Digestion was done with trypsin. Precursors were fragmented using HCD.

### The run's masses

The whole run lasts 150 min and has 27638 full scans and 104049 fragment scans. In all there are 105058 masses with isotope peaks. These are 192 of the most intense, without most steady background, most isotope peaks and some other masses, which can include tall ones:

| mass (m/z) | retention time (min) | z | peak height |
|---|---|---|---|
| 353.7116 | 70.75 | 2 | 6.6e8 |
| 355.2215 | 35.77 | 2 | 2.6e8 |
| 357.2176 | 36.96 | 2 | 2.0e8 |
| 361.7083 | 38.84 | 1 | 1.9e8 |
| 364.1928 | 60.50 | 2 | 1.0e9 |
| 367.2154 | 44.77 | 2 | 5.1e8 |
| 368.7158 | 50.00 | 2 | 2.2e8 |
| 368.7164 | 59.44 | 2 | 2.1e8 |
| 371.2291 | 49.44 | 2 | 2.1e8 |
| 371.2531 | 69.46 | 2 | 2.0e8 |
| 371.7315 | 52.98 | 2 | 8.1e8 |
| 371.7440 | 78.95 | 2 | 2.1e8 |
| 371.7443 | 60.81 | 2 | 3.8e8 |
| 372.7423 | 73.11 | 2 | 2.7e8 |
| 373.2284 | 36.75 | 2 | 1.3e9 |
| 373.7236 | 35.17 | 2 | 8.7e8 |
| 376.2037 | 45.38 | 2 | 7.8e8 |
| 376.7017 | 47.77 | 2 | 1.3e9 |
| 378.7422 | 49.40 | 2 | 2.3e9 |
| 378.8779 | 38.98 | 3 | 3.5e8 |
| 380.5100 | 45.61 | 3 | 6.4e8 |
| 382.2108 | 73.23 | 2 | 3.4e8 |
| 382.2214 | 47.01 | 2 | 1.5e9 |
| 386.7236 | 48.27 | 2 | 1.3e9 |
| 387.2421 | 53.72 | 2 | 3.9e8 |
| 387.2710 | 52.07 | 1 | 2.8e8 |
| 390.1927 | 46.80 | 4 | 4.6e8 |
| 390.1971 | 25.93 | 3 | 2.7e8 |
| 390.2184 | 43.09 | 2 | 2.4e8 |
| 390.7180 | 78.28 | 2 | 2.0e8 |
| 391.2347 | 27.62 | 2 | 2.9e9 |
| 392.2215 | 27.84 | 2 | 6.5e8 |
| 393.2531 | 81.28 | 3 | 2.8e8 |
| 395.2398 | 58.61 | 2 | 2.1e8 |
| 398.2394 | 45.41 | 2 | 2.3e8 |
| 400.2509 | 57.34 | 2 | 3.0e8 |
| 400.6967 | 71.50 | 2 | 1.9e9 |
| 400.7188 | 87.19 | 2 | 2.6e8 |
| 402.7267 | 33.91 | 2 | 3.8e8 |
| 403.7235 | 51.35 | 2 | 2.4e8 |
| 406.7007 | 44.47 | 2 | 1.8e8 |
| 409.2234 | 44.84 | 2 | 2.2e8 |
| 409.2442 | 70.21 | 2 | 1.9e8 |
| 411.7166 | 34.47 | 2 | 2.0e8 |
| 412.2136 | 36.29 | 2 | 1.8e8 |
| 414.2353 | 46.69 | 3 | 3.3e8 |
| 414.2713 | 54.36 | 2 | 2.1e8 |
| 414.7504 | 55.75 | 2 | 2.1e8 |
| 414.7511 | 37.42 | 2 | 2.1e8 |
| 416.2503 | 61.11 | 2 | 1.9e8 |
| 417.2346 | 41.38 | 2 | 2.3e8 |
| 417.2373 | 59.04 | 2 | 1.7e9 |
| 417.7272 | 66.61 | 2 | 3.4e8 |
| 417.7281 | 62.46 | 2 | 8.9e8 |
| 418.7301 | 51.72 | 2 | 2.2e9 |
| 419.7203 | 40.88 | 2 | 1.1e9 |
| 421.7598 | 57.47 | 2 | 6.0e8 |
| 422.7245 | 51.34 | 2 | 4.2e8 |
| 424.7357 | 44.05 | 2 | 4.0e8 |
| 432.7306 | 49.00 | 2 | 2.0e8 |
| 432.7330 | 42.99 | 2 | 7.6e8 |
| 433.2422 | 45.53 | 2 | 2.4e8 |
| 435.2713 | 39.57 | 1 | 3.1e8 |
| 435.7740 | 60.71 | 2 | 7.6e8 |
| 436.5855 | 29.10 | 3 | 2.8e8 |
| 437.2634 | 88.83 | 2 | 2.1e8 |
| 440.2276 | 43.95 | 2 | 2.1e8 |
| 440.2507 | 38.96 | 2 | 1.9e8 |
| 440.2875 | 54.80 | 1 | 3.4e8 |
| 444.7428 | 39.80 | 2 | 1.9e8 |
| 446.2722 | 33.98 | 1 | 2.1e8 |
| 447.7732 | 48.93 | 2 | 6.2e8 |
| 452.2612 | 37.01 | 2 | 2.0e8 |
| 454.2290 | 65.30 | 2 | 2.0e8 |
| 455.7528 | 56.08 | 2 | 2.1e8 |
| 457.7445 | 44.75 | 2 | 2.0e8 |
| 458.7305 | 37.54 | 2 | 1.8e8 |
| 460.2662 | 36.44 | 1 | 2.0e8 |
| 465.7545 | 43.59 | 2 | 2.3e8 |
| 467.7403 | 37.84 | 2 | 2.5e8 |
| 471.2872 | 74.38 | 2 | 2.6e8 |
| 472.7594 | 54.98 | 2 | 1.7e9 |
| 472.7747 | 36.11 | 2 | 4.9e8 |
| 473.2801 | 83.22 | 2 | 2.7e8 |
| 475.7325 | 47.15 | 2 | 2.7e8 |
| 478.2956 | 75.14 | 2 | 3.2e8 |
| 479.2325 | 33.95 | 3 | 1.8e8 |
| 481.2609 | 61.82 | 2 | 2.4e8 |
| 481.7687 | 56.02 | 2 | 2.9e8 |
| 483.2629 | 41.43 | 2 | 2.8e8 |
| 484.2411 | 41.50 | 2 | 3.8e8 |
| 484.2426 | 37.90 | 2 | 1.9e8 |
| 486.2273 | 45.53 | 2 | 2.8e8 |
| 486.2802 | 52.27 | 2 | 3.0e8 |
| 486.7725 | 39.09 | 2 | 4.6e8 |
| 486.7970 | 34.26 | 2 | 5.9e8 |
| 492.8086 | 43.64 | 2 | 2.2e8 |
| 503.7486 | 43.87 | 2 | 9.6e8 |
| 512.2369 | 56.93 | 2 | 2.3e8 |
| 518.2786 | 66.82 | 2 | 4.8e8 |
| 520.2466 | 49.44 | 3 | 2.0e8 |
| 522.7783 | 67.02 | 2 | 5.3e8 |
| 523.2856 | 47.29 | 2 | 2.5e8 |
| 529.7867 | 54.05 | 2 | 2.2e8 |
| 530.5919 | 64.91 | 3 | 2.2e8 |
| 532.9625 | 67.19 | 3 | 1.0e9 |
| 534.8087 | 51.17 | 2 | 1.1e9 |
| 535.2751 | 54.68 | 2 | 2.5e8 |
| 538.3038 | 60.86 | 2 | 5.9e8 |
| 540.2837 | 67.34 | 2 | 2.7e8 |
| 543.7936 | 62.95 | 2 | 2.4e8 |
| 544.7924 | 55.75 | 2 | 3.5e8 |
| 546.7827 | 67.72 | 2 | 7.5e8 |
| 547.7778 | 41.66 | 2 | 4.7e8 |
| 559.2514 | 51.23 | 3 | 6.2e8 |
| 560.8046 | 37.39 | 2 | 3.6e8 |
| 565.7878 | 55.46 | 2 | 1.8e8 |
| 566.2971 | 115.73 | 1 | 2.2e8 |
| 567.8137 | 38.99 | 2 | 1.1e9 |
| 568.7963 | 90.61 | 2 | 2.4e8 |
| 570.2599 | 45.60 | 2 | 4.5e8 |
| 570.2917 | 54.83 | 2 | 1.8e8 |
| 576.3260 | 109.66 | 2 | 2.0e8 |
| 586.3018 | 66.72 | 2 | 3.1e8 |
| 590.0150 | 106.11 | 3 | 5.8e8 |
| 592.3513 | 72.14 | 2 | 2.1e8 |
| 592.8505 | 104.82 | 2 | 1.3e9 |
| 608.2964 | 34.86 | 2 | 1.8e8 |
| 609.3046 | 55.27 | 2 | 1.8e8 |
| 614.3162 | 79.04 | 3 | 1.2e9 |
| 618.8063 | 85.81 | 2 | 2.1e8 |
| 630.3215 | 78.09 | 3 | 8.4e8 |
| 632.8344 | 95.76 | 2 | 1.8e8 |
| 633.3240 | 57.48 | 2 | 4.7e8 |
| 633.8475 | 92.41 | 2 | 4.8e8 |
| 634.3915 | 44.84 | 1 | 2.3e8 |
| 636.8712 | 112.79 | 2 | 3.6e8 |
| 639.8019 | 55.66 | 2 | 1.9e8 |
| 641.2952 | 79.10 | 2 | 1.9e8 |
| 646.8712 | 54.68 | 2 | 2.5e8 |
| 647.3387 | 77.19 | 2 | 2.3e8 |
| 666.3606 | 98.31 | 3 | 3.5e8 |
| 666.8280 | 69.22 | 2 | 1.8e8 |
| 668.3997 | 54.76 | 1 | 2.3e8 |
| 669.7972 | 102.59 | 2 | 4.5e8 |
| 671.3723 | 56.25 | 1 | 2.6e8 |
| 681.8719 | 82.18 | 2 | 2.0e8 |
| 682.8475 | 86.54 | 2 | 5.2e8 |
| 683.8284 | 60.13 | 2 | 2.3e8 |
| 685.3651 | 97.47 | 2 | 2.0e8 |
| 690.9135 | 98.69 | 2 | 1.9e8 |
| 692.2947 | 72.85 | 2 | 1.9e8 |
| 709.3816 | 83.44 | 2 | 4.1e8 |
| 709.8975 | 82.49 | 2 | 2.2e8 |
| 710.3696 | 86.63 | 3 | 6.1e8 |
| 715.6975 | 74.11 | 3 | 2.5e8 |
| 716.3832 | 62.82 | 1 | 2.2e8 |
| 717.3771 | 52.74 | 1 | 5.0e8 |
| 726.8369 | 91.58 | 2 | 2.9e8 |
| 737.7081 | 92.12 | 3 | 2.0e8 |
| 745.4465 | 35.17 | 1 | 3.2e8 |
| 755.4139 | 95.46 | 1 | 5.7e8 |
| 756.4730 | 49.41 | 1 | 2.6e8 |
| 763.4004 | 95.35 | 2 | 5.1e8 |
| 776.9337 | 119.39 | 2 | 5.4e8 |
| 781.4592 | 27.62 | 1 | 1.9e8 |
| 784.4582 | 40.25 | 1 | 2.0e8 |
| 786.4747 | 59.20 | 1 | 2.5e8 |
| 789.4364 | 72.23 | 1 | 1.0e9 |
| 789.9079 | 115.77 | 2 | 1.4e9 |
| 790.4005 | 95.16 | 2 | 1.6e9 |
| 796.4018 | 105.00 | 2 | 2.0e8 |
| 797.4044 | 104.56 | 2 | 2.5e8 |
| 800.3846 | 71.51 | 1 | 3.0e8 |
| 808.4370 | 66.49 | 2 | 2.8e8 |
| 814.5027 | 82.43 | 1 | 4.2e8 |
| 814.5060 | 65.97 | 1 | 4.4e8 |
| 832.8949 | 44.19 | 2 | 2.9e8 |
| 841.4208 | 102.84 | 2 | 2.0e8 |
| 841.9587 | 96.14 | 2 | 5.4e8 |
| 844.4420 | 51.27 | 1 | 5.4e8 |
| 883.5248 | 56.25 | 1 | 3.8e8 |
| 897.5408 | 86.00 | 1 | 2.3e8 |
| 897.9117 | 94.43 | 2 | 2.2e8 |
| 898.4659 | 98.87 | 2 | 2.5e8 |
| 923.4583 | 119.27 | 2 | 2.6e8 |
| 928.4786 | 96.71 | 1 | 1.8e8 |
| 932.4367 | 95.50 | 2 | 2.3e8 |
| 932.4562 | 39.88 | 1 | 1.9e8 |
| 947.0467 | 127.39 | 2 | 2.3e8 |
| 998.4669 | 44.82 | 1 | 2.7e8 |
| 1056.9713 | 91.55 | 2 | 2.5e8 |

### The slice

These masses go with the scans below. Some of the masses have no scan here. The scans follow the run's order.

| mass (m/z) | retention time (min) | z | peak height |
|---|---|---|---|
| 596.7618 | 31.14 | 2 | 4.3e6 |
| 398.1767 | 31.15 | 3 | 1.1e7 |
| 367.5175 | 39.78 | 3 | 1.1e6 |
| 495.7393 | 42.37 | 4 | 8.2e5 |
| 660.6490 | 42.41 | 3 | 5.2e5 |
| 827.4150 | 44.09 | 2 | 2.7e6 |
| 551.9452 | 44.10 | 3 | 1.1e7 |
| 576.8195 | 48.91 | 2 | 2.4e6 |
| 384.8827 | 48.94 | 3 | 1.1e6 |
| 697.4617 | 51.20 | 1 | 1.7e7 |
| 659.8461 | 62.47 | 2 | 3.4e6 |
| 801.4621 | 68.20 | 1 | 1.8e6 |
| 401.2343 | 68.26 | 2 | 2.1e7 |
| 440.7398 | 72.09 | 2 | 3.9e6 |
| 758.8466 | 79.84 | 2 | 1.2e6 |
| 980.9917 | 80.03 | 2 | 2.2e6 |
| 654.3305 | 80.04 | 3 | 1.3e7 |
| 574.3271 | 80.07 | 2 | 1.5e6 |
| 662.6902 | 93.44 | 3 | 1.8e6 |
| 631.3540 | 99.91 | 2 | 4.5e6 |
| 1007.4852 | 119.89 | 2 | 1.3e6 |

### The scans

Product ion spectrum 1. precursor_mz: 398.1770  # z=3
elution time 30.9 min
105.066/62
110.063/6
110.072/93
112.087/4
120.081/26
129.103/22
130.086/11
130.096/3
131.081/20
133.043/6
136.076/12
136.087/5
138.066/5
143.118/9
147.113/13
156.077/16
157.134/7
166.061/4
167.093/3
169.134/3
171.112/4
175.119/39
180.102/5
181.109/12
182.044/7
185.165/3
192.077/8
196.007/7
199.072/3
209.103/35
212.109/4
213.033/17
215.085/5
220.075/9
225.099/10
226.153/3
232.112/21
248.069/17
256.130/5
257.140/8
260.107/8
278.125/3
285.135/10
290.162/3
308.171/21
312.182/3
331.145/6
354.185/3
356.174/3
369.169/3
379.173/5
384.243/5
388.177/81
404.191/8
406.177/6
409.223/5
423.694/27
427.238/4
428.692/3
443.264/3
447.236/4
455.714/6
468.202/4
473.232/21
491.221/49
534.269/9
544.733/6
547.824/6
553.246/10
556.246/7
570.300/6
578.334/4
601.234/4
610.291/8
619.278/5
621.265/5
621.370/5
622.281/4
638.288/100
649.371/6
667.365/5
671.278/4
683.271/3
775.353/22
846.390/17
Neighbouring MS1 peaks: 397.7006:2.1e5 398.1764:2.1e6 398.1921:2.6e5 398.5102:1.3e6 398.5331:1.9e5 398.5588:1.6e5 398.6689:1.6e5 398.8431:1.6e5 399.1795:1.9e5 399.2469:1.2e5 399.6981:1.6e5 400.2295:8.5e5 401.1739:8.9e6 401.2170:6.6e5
Potential peptides:
1. SC(cam)VAHFSNDR	confident, 99%
Explained peaks:
175.119,y1 +R
404.191,y3 +ND
491.221,y4 +S
638.288,y5 +F
775.353,y6 +H
388.177,y6++
846.390,y7 +A
423.694,y7++
473.232,y8++ +V
553.246,y9++ +C(cam)
369.169,y9+++
248.069,b2 +SC(cam)
278.125,b5++ +VAH
621.265,y5-NH3
379.173,y6-H2O++
544.733,y9-NH3++
220.075,a2
143.118,internal-VA-CO
171.112,internal-VA
181.109,internal-AH-CO
209.103,internal-AH
232.112,internal-C(cam)V-CO
257.140,internal-HF-CO
260.107,internal-C(cam)V
285.135,internal-HF
308.171,internal-VAH
331.145,internal-C(cam)VA
356.174,internal-AHF
468.202,internal-C(cam)VAH
110.072,imm(H)
112.087,imm(R-NH3)
120.081,imm(F)
133.043,imm(C(cam))

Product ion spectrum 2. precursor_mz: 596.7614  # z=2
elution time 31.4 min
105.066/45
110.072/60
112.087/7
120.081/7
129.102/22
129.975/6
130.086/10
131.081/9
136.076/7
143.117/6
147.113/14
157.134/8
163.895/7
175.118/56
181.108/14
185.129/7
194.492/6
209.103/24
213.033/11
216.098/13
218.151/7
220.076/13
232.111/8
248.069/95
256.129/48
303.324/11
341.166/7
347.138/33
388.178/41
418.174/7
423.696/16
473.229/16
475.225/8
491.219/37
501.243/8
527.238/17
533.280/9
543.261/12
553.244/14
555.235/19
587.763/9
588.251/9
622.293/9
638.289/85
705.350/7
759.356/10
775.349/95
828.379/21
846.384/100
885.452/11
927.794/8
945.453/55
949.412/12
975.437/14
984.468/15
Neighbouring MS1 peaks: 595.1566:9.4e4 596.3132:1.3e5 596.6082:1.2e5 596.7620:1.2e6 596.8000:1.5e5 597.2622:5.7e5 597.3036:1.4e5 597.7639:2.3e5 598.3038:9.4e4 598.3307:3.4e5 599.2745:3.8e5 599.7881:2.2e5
Same neutral mass as scan 1, in a different charge state and at about the same time. The peaks in common include scan 1's y4, y5, y6, y6++, y7, y7++, y8++ and y9++.
Potential peptides:
1. SC(cam)VAHFSNDR	confident, 99%
Explained peaks:
175.118,y1 +R
491.219,y4 +SND
638.289,y5 +F
775.349,y6 +H
388.178,y6++
846.384,y7 +A
423.696,y7++
945.453,y8 +V
473.229,y8++
553.244,y9++ +C(cam)
248.069,b2 +SC(cam)
347.138,b3 +V
418.174,b4 +A
555.235,b5 +H
828.379,y7-H2O
220.076,a2
527.238,a5
587.763,precursor-H2O++
588.251,precursor-NH3++
181.108,internal-AH-CO
209.103,internal-AH
110.072,imm(H)
112.087,imm(R-NH3)
120.081,imm(F)

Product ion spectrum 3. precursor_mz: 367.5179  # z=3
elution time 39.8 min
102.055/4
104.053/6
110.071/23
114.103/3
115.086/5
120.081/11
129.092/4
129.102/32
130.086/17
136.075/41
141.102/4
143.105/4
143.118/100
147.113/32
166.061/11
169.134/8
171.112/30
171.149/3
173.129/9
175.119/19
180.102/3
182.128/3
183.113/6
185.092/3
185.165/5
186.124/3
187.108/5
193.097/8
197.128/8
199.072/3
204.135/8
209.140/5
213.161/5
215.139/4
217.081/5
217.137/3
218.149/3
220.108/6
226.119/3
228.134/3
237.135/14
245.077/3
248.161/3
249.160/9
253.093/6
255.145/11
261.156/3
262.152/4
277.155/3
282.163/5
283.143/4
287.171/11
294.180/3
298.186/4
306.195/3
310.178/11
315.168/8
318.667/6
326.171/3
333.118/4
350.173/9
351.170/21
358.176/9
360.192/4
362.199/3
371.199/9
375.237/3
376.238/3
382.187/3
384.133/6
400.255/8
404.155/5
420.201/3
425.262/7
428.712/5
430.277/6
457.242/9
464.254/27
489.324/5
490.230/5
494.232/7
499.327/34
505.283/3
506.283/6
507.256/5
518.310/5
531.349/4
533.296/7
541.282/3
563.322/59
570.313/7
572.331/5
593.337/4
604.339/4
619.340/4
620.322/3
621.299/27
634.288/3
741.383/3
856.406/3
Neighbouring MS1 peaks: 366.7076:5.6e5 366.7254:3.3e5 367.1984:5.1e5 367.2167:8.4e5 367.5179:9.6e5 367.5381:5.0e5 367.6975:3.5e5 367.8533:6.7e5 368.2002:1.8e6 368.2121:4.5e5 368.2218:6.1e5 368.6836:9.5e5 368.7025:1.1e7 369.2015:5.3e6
Potential peptides:
1. LMDHLENTK	fairly confident, 90%
Explained peaks:
147.113,y1 +K
248.161,y2 +T
741.383,y6
371.199,y6++
428.712,y7++ +D
494.232,y8++ +M
129.102,y1-H2O
130.086,y1-NH3
420.201,y7-NH3++
217.137,a2
102.055,imm(E)
104.053,imm(M)
110.071,imm(H)

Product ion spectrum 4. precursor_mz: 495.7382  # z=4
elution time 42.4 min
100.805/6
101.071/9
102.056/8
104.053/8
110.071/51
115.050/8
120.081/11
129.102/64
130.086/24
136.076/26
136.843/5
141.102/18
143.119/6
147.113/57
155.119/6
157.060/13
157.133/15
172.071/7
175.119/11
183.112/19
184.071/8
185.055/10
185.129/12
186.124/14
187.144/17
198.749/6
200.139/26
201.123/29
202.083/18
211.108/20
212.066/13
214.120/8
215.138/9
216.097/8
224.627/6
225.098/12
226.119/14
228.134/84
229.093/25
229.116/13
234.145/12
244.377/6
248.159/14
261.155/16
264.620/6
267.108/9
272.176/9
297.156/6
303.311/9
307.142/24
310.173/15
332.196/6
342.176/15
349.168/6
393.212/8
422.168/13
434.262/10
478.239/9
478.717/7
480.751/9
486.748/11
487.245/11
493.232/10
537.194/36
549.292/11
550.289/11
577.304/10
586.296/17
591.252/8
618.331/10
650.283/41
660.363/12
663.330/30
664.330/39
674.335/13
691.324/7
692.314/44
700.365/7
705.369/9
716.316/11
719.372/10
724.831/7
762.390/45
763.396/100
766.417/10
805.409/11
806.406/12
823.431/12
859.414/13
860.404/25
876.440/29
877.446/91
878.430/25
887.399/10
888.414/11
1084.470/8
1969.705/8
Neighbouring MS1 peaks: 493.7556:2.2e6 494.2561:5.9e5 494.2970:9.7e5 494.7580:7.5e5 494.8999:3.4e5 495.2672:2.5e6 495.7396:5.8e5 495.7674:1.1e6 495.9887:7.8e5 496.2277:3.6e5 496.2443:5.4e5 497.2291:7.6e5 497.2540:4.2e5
Potential peptides:
1. SNNEHNLPNHYTNLANK	confident, 99%
Explained peaks:
147.113,y1 +K
261.155,y2 +N
332.196,y3 +A
660.363,y6 +TNL
823.431,y7 +Y
480.751,y8++ +H
586.296,y10++ +PN
202.083,b2 +SN
860.404,b15++
129.102,y1-H2O
130.086,y1-NH3
805.409,y7-H2O
806.406,y7-NH3
184.071,b2-H2O
185.055,b2-NH3
102.056,imm(E)
110.071,imm(H)
136.076,imm(Y)

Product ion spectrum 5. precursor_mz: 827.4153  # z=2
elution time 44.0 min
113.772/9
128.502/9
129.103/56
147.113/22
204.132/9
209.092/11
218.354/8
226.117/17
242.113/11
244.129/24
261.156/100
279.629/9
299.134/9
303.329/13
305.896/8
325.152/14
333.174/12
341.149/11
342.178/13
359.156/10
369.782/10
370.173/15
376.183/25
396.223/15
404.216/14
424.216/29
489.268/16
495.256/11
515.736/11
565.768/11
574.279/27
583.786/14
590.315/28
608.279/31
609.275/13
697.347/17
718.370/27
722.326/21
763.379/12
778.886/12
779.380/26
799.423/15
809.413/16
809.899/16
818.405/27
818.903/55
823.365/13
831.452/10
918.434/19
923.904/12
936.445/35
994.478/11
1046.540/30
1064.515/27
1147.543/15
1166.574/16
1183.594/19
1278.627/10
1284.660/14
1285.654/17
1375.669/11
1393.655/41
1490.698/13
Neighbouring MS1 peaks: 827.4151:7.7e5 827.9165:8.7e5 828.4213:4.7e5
Potential peptides:
1. PGSGATHNTLGATLDNK	confident, 99%
Explained peaks:
147.113,y1 +K
261.156,y2 +N
376.183,y3 +D
489.268,y4 +L
590.315,y5 +T
718.370,y7 +GA
831.452,y8 +L
1046.540,y10 +NT
1183.594,y11 +H
1284.660,y12 +T
778.886,y16++
242.113,b3 +PGS
299.134,b4 +G
370.173,b5 +A
608.279,b7 +TH
722.326,b8 +N
823.365,b9 +T
936.445,b10 +L
1064.515,b12 +GA
1278.627,b14 +TL
1393.655,b15 +D
697.347,b15++
129.103,y1-H2O
244.129,y2-NH3
359.156,y3-NH3
1166.574,y11-NH3
583.786,y11-NH3++
918.434,b10-H2O
1147.543,b13-H2O
574.279,b13-H2O++
1375.669,b15-H2O
1490.698,b16-NH3
342.178,a5
818.405,precursor-H2O++
818.903,precursor-NH3++
1285.654,y12 iso1

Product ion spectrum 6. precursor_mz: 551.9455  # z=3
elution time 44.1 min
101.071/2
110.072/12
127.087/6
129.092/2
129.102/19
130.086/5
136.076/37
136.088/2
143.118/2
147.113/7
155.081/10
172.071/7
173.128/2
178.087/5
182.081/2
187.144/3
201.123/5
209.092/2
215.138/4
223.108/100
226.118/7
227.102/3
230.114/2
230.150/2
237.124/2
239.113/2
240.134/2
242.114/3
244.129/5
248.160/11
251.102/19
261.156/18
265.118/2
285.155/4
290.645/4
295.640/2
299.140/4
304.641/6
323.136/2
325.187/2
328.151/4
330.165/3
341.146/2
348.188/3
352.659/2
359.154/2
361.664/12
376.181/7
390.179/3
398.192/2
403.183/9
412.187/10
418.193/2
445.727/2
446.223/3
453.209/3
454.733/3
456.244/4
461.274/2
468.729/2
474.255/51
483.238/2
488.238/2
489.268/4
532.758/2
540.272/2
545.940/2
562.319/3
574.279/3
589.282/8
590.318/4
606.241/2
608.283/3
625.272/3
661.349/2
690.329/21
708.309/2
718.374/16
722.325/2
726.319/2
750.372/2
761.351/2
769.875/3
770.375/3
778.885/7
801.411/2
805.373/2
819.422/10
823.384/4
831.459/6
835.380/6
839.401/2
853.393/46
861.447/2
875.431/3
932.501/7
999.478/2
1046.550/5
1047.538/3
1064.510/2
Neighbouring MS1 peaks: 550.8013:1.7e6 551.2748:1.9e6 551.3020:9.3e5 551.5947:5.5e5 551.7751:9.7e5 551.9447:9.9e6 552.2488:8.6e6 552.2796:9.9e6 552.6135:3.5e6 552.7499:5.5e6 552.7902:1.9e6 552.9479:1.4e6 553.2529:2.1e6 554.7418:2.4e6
The same neutral mass as scan 5, at another charge and at about the same time. Shared peaks include that scan's y2, y3, y4, y5, y7, y8, y10 and y16++.
Potential peptides:
1. PGSGATHNTLGATLDNK	confident, 99%
Explained peaks:
147.113,y1 +K
261.156,y2 +N
376.181,y3 +D
489.268,y4 +L
590.318,y5 +T
661.349,y6 +A
718.374,y7 +G
831.459,y8 +L
932.501,y9 +T
1046.550,y10 +N
750.372,y15++
778.885,y16++ +G
155.081,b2 +PG
242.114,b3 +S
299.140,b4 +G
608.283,b7 +ATH
304.641,b7++
722.325,b8 +N
361.664,b8++
823.384,b9 +T
412.187,b9++
468.729,b10++ +L
1064.510,b12 +GA
532.758,b12++
129.102,y1-H2O
130.086,y1-NH3
244.129,y2-NH3
359.154,y3-NH3
769.875,y16-H2O++
770.375,y16-NH3++
453.209,b6-H2O
295.640,b7-H2O++
352.659,b8-H2O++
805.373,b9-H2O
403.183,b9-H2O++
488.238,b11-H2O++
574.279,b13-H2O++
127.087,a2
545.940,precursor-H2O+++
230.114,internal-GAT
330.165,internal-TLD
110.072,imm(H)

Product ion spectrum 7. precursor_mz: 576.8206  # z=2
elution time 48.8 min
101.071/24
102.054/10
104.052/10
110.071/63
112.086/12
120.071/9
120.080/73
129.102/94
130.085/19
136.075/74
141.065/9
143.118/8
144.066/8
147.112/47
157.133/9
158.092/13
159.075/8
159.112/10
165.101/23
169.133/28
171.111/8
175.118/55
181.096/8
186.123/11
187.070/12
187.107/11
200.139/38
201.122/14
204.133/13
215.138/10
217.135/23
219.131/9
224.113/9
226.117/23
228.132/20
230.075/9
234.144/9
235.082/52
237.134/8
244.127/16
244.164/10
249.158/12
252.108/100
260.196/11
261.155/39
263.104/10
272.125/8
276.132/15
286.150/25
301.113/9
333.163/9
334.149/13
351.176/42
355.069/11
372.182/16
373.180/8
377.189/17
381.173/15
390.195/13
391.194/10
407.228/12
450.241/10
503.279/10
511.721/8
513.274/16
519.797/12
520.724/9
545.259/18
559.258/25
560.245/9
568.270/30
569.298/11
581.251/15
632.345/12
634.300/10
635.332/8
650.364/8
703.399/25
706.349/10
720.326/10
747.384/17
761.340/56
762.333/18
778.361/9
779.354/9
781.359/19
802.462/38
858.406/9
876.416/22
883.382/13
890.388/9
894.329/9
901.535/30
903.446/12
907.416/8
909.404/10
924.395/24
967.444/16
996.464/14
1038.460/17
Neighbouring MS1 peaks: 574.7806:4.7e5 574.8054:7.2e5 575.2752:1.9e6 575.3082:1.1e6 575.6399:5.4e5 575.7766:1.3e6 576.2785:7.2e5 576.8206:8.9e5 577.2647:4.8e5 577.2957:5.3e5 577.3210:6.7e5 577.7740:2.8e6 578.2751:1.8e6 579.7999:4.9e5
Potential peptides:
1. NHVVSLIENK	confident, 99%
Explained peaks:
147.112,y1 +K
261.155,y2 +N
390.195,y3 +E
503.279,y4 +I
703.399,y6 +SL
802.462,y7 +V
901.535,y8 +V
519.797,y9++ +H
252.108,b2 +NH
351.176,b3 +V
450.241,b4 +V
650.364,b6 +SL
129.102,y1-H2O
130.085,y1-NH3
244.127,y2-NH3
372.182,y3-H2O
235.082,b2-NH3
333.163,b3-H2O
334.149,b3-NH3
632.345,b6-H2O
224.113,a2
102.054,imm(E)
110.071,imm(H)

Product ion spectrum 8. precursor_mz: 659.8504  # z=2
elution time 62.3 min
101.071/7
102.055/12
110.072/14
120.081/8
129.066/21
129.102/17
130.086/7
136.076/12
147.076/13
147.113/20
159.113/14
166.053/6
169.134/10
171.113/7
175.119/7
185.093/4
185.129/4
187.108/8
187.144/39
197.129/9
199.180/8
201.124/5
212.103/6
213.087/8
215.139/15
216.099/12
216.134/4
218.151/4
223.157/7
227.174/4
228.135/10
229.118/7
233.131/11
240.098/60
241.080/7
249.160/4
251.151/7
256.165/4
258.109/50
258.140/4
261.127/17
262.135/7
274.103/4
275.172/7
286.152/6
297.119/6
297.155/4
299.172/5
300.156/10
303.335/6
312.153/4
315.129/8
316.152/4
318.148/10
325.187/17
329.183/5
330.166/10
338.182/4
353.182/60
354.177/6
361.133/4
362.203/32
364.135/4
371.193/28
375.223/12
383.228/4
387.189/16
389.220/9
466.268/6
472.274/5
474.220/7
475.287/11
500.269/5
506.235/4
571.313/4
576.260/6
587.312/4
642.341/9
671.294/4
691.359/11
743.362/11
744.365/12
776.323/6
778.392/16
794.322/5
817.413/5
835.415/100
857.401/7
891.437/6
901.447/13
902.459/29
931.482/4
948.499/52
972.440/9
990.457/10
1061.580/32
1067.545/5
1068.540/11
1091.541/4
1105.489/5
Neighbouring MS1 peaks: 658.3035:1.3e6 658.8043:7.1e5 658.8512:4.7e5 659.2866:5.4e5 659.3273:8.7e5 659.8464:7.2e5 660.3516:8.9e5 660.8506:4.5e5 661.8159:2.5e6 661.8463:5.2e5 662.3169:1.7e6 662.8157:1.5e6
Potential peptides:
1. EQLLGSSEISQK	confident, 99%
Explained peaks:
147.113,y1 +K
275.172,y2 +Q
362.203,y3 +S
475.287,y4 +I
691.359,y6 +SE
778.392,y7 +S
835.415,y8 +G
948.499,y9 +L
1061.580,y10 +L
258.109,b2 +EQ
371.193,b3 +L
129.102,y1-H2O
130.086,y1-NH3
817.413,y8-H2O
931.482,y9-NH3
240.098,b2-H2O
241.080,b2-NH3
353.182,b3-H2O
466.268,b4-H2O
102.055,a1
171.113,internal-LG
199.180,internal-LL-CO
201.124,internal-IS
216.099,internal-SQ
227.174,internal-LL
312.153,internal-SEI-H2O
329.183,internal-ISQ
330.166,internal-SEI
361.133,internal-GSSE
101.071,imm(Q)

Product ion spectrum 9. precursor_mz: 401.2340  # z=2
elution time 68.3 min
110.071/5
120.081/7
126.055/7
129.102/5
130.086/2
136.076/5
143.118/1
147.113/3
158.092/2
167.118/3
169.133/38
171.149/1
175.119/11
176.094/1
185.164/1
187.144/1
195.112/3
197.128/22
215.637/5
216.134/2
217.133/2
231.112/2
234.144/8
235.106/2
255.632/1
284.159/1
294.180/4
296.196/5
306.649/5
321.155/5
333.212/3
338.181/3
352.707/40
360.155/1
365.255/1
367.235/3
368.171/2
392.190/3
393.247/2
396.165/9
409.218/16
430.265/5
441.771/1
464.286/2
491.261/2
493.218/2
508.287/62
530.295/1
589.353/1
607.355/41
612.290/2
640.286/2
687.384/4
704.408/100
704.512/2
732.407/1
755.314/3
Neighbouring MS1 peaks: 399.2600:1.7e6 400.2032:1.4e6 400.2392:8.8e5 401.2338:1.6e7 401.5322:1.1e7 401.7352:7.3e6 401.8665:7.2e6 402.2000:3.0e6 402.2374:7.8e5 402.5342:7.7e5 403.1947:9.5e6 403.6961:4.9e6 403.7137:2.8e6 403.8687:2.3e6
Potential peptides:
1. PPVVAYR	confident, 99%
Explained peaks:
175.119,y1 +R
338.181,y2 +Y
409.218,y3 +A
508.287,y4 +V
607.355,y5 +V
704.408,y6 +P
352.707,y6++
195.112,b2 +PP
294.180,b3 +V
393.247,b4 +V
464.286,b5 +A
158.092,y1-NH3
321.155,y2-NH3
392.190,y3-NH3
491.261,y4-NH3
687.384,y6-NH3
167.118,a2
365.255,a4
169.133,internal-PV-CO
197.128,internal-PV
235.106,internal-AY
296.196,internal-PVV
367.235,internal-PVVA
530.295,internal-PVVAY
136.076,imm(Y)

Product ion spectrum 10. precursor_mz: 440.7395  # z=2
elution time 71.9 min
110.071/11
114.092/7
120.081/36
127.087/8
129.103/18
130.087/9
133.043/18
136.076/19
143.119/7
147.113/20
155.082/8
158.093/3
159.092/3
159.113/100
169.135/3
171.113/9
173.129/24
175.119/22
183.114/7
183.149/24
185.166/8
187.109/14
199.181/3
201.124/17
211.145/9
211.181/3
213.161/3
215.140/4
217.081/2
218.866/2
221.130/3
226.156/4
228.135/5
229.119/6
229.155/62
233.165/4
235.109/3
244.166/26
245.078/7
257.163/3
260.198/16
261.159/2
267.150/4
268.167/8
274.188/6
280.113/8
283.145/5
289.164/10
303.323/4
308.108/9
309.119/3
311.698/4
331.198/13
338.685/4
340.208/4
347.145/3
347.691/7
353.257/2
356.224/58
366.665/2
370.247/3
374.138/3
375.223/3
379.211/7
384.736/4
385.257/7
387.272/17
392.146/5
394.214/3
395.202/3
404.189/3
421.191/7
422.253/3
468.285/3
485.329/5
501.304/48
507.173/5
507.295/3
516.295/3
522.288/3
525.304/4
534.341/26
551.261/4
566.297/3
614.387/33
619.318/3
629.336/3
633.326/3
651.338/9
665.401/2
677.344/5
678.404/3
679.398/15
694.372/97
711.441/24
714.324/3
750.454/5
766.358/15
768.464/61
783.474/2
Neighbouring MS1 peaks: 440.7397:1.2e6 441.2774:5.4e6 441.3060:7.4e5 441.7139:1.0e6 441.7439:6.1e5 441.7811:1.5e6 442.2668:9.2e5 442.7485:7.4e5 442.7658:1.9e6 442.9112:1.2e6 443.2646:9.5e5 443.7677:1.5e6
Potential peptides:
1. SVC(cam)FLVR	fairly confident, 95%
Explained peaks:
175.119,y1 +R
274.188,y2 +V
387.272,y3 +L
534.341,y4 +F
694.372,y5 +C(cam)
347.691,y5++
187.109,b2 +SV
158.093,y1-NH3
257.163,y2-NH3
370.247,y3-NH3
677.344,y5-NH3
159.113,a2
421.191,internal-C(cam)FL
120.081,imm(F)
133.043,imm(C(cam))

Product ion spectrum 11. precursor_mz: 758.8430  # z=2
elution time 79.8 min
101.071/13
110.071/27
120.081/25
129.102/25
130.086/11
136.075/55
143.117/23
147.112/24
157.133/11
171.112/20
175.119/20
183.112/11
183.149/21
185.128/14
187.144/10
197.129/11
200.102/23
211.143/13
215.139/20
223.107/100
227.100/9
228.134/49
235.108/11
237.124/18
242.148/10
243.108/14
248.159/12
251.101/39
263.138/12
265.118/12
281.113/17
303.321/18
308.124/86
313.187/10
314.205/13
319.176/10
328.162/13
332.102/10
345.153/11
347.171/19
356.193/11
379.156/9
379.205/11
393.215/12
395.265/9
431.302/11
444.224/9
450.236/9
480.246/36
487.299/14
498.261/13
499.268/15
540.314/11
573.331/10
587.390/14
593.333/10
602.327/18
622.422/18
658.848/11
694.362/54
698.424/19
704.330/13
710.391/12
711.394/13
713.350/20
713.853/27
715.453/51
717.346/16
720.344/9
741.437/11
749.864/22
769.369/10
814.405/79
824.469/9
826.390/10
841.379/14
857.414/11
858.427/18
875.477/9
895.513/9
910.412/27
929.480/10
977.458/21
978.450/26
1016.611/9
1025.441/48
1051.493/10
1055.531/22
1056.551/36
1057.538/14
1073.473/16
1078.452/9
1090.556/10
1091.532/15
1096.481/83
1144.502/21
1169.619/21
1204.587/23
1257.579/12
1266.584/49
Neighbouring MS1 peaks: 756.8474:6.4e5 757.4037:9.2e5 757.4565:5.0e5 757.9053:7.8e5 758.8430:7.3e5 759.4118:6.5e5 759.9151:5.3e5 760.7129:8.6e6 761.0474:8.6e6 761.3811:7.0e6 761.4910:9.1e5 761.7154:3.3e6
Potential peptides:
1. SYGLADSDDITMTK	confident, 99%
Explained peaks:
147.112,y1 +K
248.159,y2 +T
379.205,y3 +M
480.246,y4 +T
593.333,y5 +I
910.412,y8 +SDD
1025.441,y9 +D
1096.481,y10 +A
1266.584,y12 +GL
251.101,b2 +SY
308.124,b3 +G
129.102,y1-H2O
130.086,y1-NH3
223.107,a2
242.148,internal-GLA
136.075,imm(Y)

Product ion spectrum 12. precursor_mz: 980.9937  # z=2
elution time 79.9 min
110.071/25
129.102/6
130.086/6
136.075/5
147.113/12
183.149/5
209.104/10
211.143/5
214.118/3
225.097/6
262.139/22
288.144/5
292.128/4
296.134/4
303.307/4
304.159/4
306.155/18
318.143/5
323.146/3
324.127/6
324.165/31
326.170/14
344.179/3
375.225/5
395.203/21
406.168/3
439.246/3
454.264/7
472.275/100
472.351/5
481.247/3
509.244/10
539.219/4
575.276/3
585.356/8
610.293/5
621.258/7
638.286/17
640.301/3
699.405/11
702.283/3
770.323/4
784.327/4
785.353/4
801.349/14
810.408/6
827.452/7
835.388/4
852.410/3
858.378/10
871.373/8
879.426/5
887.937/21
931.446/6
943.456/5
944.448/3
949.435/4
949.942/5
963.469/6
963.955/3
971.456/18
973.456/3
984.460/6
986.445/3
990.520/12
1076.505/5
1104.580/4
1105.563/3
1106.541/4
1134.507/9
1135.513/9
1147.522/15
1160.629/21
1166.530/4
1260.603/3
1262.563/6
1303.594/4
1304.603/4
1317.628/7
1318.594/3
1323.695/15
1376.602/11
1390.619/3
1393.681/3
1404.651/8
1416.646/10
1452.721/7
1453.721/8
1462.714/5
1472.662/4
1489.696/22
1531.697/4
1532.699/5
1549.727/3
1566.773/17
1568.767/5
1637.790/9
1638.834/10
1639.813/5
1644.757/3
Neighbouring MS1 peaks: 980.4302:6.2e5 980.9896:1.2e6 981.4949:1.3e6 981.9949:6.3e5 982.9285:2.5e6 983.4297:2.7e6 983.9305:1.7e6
Potential peptides:
1. VSHANEYGLYQNLPLDK	confident, 99%
Explained peaks:
147.113,y1 +K
262.139,y2 +D
375.225,y3 +L
472.275,y4 +P
585.356,y5 +L
699.405,y6 +N
827.452,y7 +Q
990.520,y8 +Y
1160.629,y10 +GL
1323.695,y11 +Y
1452.721,y12 +E
1566.773,y13 +N
1637.790,y14 +A
887.937,y15++ +H
931.446,y16++ +S
324.165,b3 +VSH
395.203,b4 +A
509.244,b5 +N
638.286,b6 +E
801.349,b7 +Y
858.378,b8 +G
971.456,b9 +L
1134.507,b10 +Y
1262.563,b11 +Q
1376.602,b12 +N
1489.696,b13 +L
129.102,y1-H2O
130.086,y1-NH3
454.264,y4-H2O
1549.727,y13-NH3
810.408,y14-H2O++
879.426,y15-NH3++
306.155,b3-H2O
621.258,b6-NH3
784.327,b7-NH3
1472.662,b13-NH3
1568.767,b14-H2O
481.247,a5
610.293,a6
943.456,a9
183.149,internal-LP-CO
209.104,internal-HA
211.143,internal-LP
225.097,internal-SH
292.128,internal-YQ
296.134,internal-SHA
323.146,internal-HAN
326.170,internal-PLD
406.168,internal-YQN
110.071,imm(H)
136.075,imm(Y)
1135.513,b10 iso1
1453.721,y12 iso1
Likely interfering peptide: VNSEQSGIYITSYTDER, charge 2, m/z 981.45; its peaks: b2 214.118, y2 304.159, y6 770.323, y7 871.373, y8 984.460, y9 1147.522, y10 1260.603, y11 1317.628, y12 1404.651

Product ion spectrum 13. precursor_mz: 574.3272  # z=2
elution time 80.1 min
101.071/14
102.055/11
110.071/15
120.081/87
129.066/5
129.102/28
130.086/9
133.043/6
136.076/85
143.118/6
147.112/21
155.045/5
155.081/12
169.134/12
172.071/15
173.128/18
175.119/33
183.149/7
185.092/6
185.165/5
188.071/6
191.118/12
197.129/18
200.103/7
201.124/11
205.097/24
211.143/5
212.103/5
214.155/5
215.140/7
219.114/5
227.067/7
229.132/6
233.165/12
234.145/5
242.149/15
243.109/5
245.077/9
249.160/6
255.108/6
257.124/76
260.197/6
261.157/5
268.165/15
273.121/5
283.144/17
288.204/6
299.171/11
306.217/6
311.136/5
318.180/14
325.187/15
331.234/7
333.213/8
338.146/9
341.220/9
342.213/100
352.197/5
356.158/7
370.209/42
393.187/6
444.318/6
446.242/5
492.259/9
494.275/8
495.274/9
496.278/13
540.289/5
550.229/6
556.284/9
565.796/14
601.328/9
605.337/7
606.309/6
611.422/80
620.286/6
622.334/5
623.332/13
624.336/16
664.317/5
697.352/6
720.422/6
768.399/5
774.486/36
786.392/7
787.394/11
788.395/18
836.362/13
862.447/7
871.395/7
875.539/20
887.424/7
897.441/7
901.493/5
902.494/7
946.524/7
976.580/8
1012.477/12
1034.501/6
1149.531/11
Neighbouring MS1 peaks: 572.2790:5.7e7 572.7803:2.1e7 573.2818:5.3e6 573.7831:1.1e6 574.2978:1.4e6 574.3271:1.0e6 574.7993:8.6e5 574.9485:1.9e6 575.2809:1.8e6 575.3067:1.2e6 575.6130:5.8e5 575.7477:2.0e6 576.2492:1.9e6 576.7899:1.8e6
Potential peptides:
1. GNTTYPILIR	confident, 99%
Explained peaks:
175.119,y1 +R
288.204,y2 +I
611.422,y5 +PIL
306.217,y5++
774.486,y6 +Y
875.539,y7 +T
976.580,y8 +T
172.071,b2 +GN
273.121,b3 +T
155.045,b2-NH3
255.108,b3-H2O
356.158,b4-H2O
136.076,imm(Y)

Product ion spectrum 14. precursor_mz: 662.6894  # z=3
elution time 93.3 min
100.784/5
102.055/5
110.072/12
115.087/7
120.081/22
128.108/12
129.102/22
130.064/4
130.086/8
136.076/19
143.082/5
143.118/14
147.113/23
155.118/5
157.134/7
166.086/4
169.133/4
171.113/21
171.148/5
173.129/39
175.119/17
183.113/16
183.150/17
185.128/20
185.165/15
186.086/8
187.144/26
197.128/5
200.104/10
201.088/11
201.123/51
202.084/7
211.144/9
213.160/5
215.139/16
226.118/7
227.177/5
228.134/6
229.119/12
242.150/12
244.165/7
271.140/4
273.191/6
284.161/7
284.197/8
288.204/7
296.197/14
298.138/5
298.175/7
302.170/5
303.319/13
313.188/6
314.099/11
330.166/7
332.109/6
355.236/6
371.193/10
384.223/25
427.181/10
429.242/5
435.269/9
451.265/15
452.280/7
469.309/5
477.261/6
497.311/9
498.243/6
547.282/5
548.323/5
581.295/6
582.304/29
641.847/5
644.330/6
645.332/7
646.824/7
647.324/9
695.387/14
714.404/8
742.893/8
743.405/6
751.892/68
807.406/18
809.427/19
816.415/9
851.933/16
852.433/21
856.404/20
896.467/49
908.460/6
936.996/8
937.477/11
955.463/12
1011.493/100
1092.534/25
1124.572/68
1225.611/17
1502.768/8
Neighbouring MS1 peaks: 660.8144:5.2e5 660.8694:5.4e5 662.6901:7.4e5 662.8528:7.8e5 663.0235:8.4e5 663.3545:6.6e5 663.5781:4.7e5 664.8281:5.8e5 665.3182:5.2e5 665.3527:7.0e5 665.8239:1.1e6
Potential peptides:
1. IGIAEPLSLHVDTYGTATK	confident, 99%
Explained peaks:
147.113,y1 +K
477.261,y5
371.193,y7++ +TY
856.404,y8 +D
955.463,y9 +V
1092.534,y10 +H
646.824,y12++ +SL
1502.768,y14 +PL
751.892,y14++
816.415,y15++ +E
851.933,y16++ +A
908.460,y17++ +I
936.996,y18++ +G
171.113,b2 +IG
284.197,b3 +I
355.236,b4 +A
129.102,y1-H2O
130.086,y1-NH3
302.170,y3-NH3
937.477,y9-H2O
742.893,y14-H2O++
807.406,y15-H2O++
143.118,a2
242.150,internal-GIA
298.138,internal-AEP
298.175,internal-PLS
451.265,internal-LSLH
102.055,imm(E)
110.072,imm(H)
136.076,imm(Y)
647.324,y12++ iso1
852.433,y16++ iso1

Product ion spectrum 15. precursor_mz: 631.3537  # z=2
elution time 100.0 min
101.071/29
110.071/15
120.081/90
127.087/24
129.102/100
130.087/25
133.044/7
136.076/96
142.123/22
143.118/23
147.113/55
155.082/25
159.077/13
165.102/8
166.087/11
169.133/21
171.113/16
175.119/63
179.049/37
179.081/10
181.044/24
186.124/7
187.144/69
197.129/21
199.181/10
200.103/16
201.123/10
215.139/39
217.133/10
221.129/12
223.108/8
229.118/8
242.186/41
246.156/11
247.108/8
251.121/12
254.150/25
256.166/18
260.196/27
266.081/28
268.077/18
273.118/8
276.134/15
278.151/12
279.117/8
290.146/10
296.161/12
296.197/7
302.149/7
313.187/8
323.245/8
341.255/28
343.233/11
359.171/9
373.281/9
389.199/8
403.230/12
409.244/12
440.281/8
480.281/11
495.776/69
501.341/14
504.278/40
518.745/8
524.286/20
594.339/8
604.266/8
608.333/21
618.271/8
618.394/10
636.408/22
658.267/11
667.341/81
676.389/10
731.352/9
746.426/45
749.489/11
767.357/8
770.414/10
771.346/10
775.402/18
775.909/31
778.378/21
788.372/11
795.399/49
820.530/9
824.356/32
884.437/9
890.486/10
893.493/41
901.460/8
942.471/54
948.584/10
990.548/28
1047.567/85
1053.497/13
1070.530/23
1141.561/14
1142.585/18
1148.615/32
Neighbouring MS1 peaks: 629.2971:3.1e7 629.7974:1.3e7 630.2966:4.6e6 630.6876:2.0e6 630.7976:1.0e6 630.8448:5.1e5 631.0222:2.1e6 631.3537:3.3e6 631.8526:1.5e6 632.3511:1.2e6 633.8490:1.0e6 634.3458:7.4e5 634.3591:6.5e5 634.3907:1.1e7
Potential peptides:
1. ITGPFNMQIIK	confident, 99%
Explained peaks:
147.113,y1 +K
260.196,y2 +I
373.281,y3 +I
501.341,y4 +Q
746.426,y6 +NM
893.493,y7 +F
990.548,y8 +P
495.776,y8++
1047.567,y9 +G
524.286,y9++
1148.615,y10 +T
215.139,b2 +IT
129.102,y1-H2O
130.087,y1-NH3
242.186,y2-H2O
197.129,b2-H2O
254.150,b3-H2O
187.144,a2
302.149,internal-GPF
359.171,internal-PFN
618.271,internal-PFNMQ
731.352,internal-PFNMQI
101.071,imm(Q)
120.081,imm(F)

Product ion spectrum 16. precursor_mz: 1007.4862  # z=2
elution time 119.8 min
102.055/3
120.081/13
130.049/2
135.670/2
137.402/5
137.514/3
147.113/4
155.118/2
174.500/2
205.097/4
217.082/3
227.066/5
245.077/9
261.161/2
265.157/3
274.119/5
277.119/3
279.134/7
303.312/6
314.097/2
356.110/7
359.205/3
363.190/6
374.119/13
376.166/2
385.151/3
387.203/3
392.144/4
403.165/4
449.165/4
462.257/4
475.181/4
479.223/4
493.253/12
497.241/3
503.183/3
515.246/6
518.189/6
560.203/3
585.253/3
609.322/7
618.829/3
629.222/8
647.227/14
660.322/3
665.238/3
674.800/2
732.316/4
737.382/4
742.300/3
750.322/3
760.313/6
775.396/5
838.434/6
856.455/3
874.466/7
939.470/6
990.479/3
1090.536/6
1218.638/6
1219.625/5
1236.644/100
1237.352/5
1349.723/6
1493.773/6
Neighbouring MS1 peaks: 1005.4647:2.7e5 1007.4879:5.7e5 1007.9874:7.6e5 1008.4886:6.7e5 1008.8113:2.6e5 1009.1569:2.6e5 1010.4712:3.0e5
Potential peptides:
1. EDEFGSIPSLTTQFVTDK	confident, 99%
Explained peaks:
147.113,y1 +K
363.190,y3 +TD
462.257,y4 +V
609.322,y5 +F
737.382,y6 +Q
838.434,y7 +T
939.470,y8 +T
1236.644,y11 +PSL
618.829,y11++
1349.723,y12 +I
1493.773,y14 +GS
245.077,b2 +ED
374.119,b3 +E
665.238,b6 +FGS
1218.638,y11-H2O
1219.625,y11-NH3
227.066,b2-H2O
356.110,b3-H2O
503.183,b4-H2O
560.203,b5-H2O
647.227,b6-H2O
760.313,b7-H2O
102.055,a1
217.082,a2
205.097,internal-FG
277.119,internal-EF
392.144,internal-DEF
449.165,internal-DEFG
120.081,imm(F)

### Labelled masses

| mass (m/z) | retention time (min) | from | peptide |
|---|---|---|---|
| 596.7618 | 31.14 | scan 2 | SC(cam)VAHFSNDR |
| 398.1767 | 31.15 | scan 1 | SC(cam)VAHFSNDR |
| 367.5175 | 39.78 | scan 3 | LMDHLENTK |
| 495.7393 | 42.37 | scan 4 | SNNEHNLPNHYTNLANK |
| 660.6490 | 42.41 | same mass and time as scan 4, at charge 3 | SNNEHNLPNHYTNLANK |
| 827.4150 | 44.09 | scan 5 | PGSGATHNTLGATLDNK |
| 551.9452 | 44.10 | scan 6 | PGSGATHNTLGATLDNK |
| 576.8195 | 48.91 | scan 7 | NHVVSLIENK |
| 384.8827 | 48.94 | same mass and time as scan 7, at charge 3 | NHVVSLIENK |
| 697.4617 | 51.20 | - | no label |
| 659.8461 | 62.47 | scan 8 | EQLLGSSEISQK |
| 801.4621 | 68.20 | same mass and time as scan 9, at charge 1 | PPVVAYR |
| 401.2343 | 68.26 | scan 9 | PPVVAYR |
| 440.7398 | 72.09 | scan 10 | SVC(cam)FLVR |
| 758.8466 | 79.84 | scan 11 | SYGLADSDDITMTK |
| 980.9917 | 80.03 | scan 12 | VSHANEYGLYQNLPLDK |
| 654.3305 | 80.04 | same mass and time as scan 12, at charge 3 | VSHANEYGLYQNLPLDK |
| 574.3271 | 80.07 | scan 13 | GNTTYPILIR |
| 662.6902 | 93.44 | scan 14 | IGIAEPLSLHVDTYGTATK |
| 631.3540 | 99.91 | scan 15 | ITGPFNMQIIK |
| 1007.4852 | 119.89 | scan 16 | EDEFGSIPSLTTQFVTDK |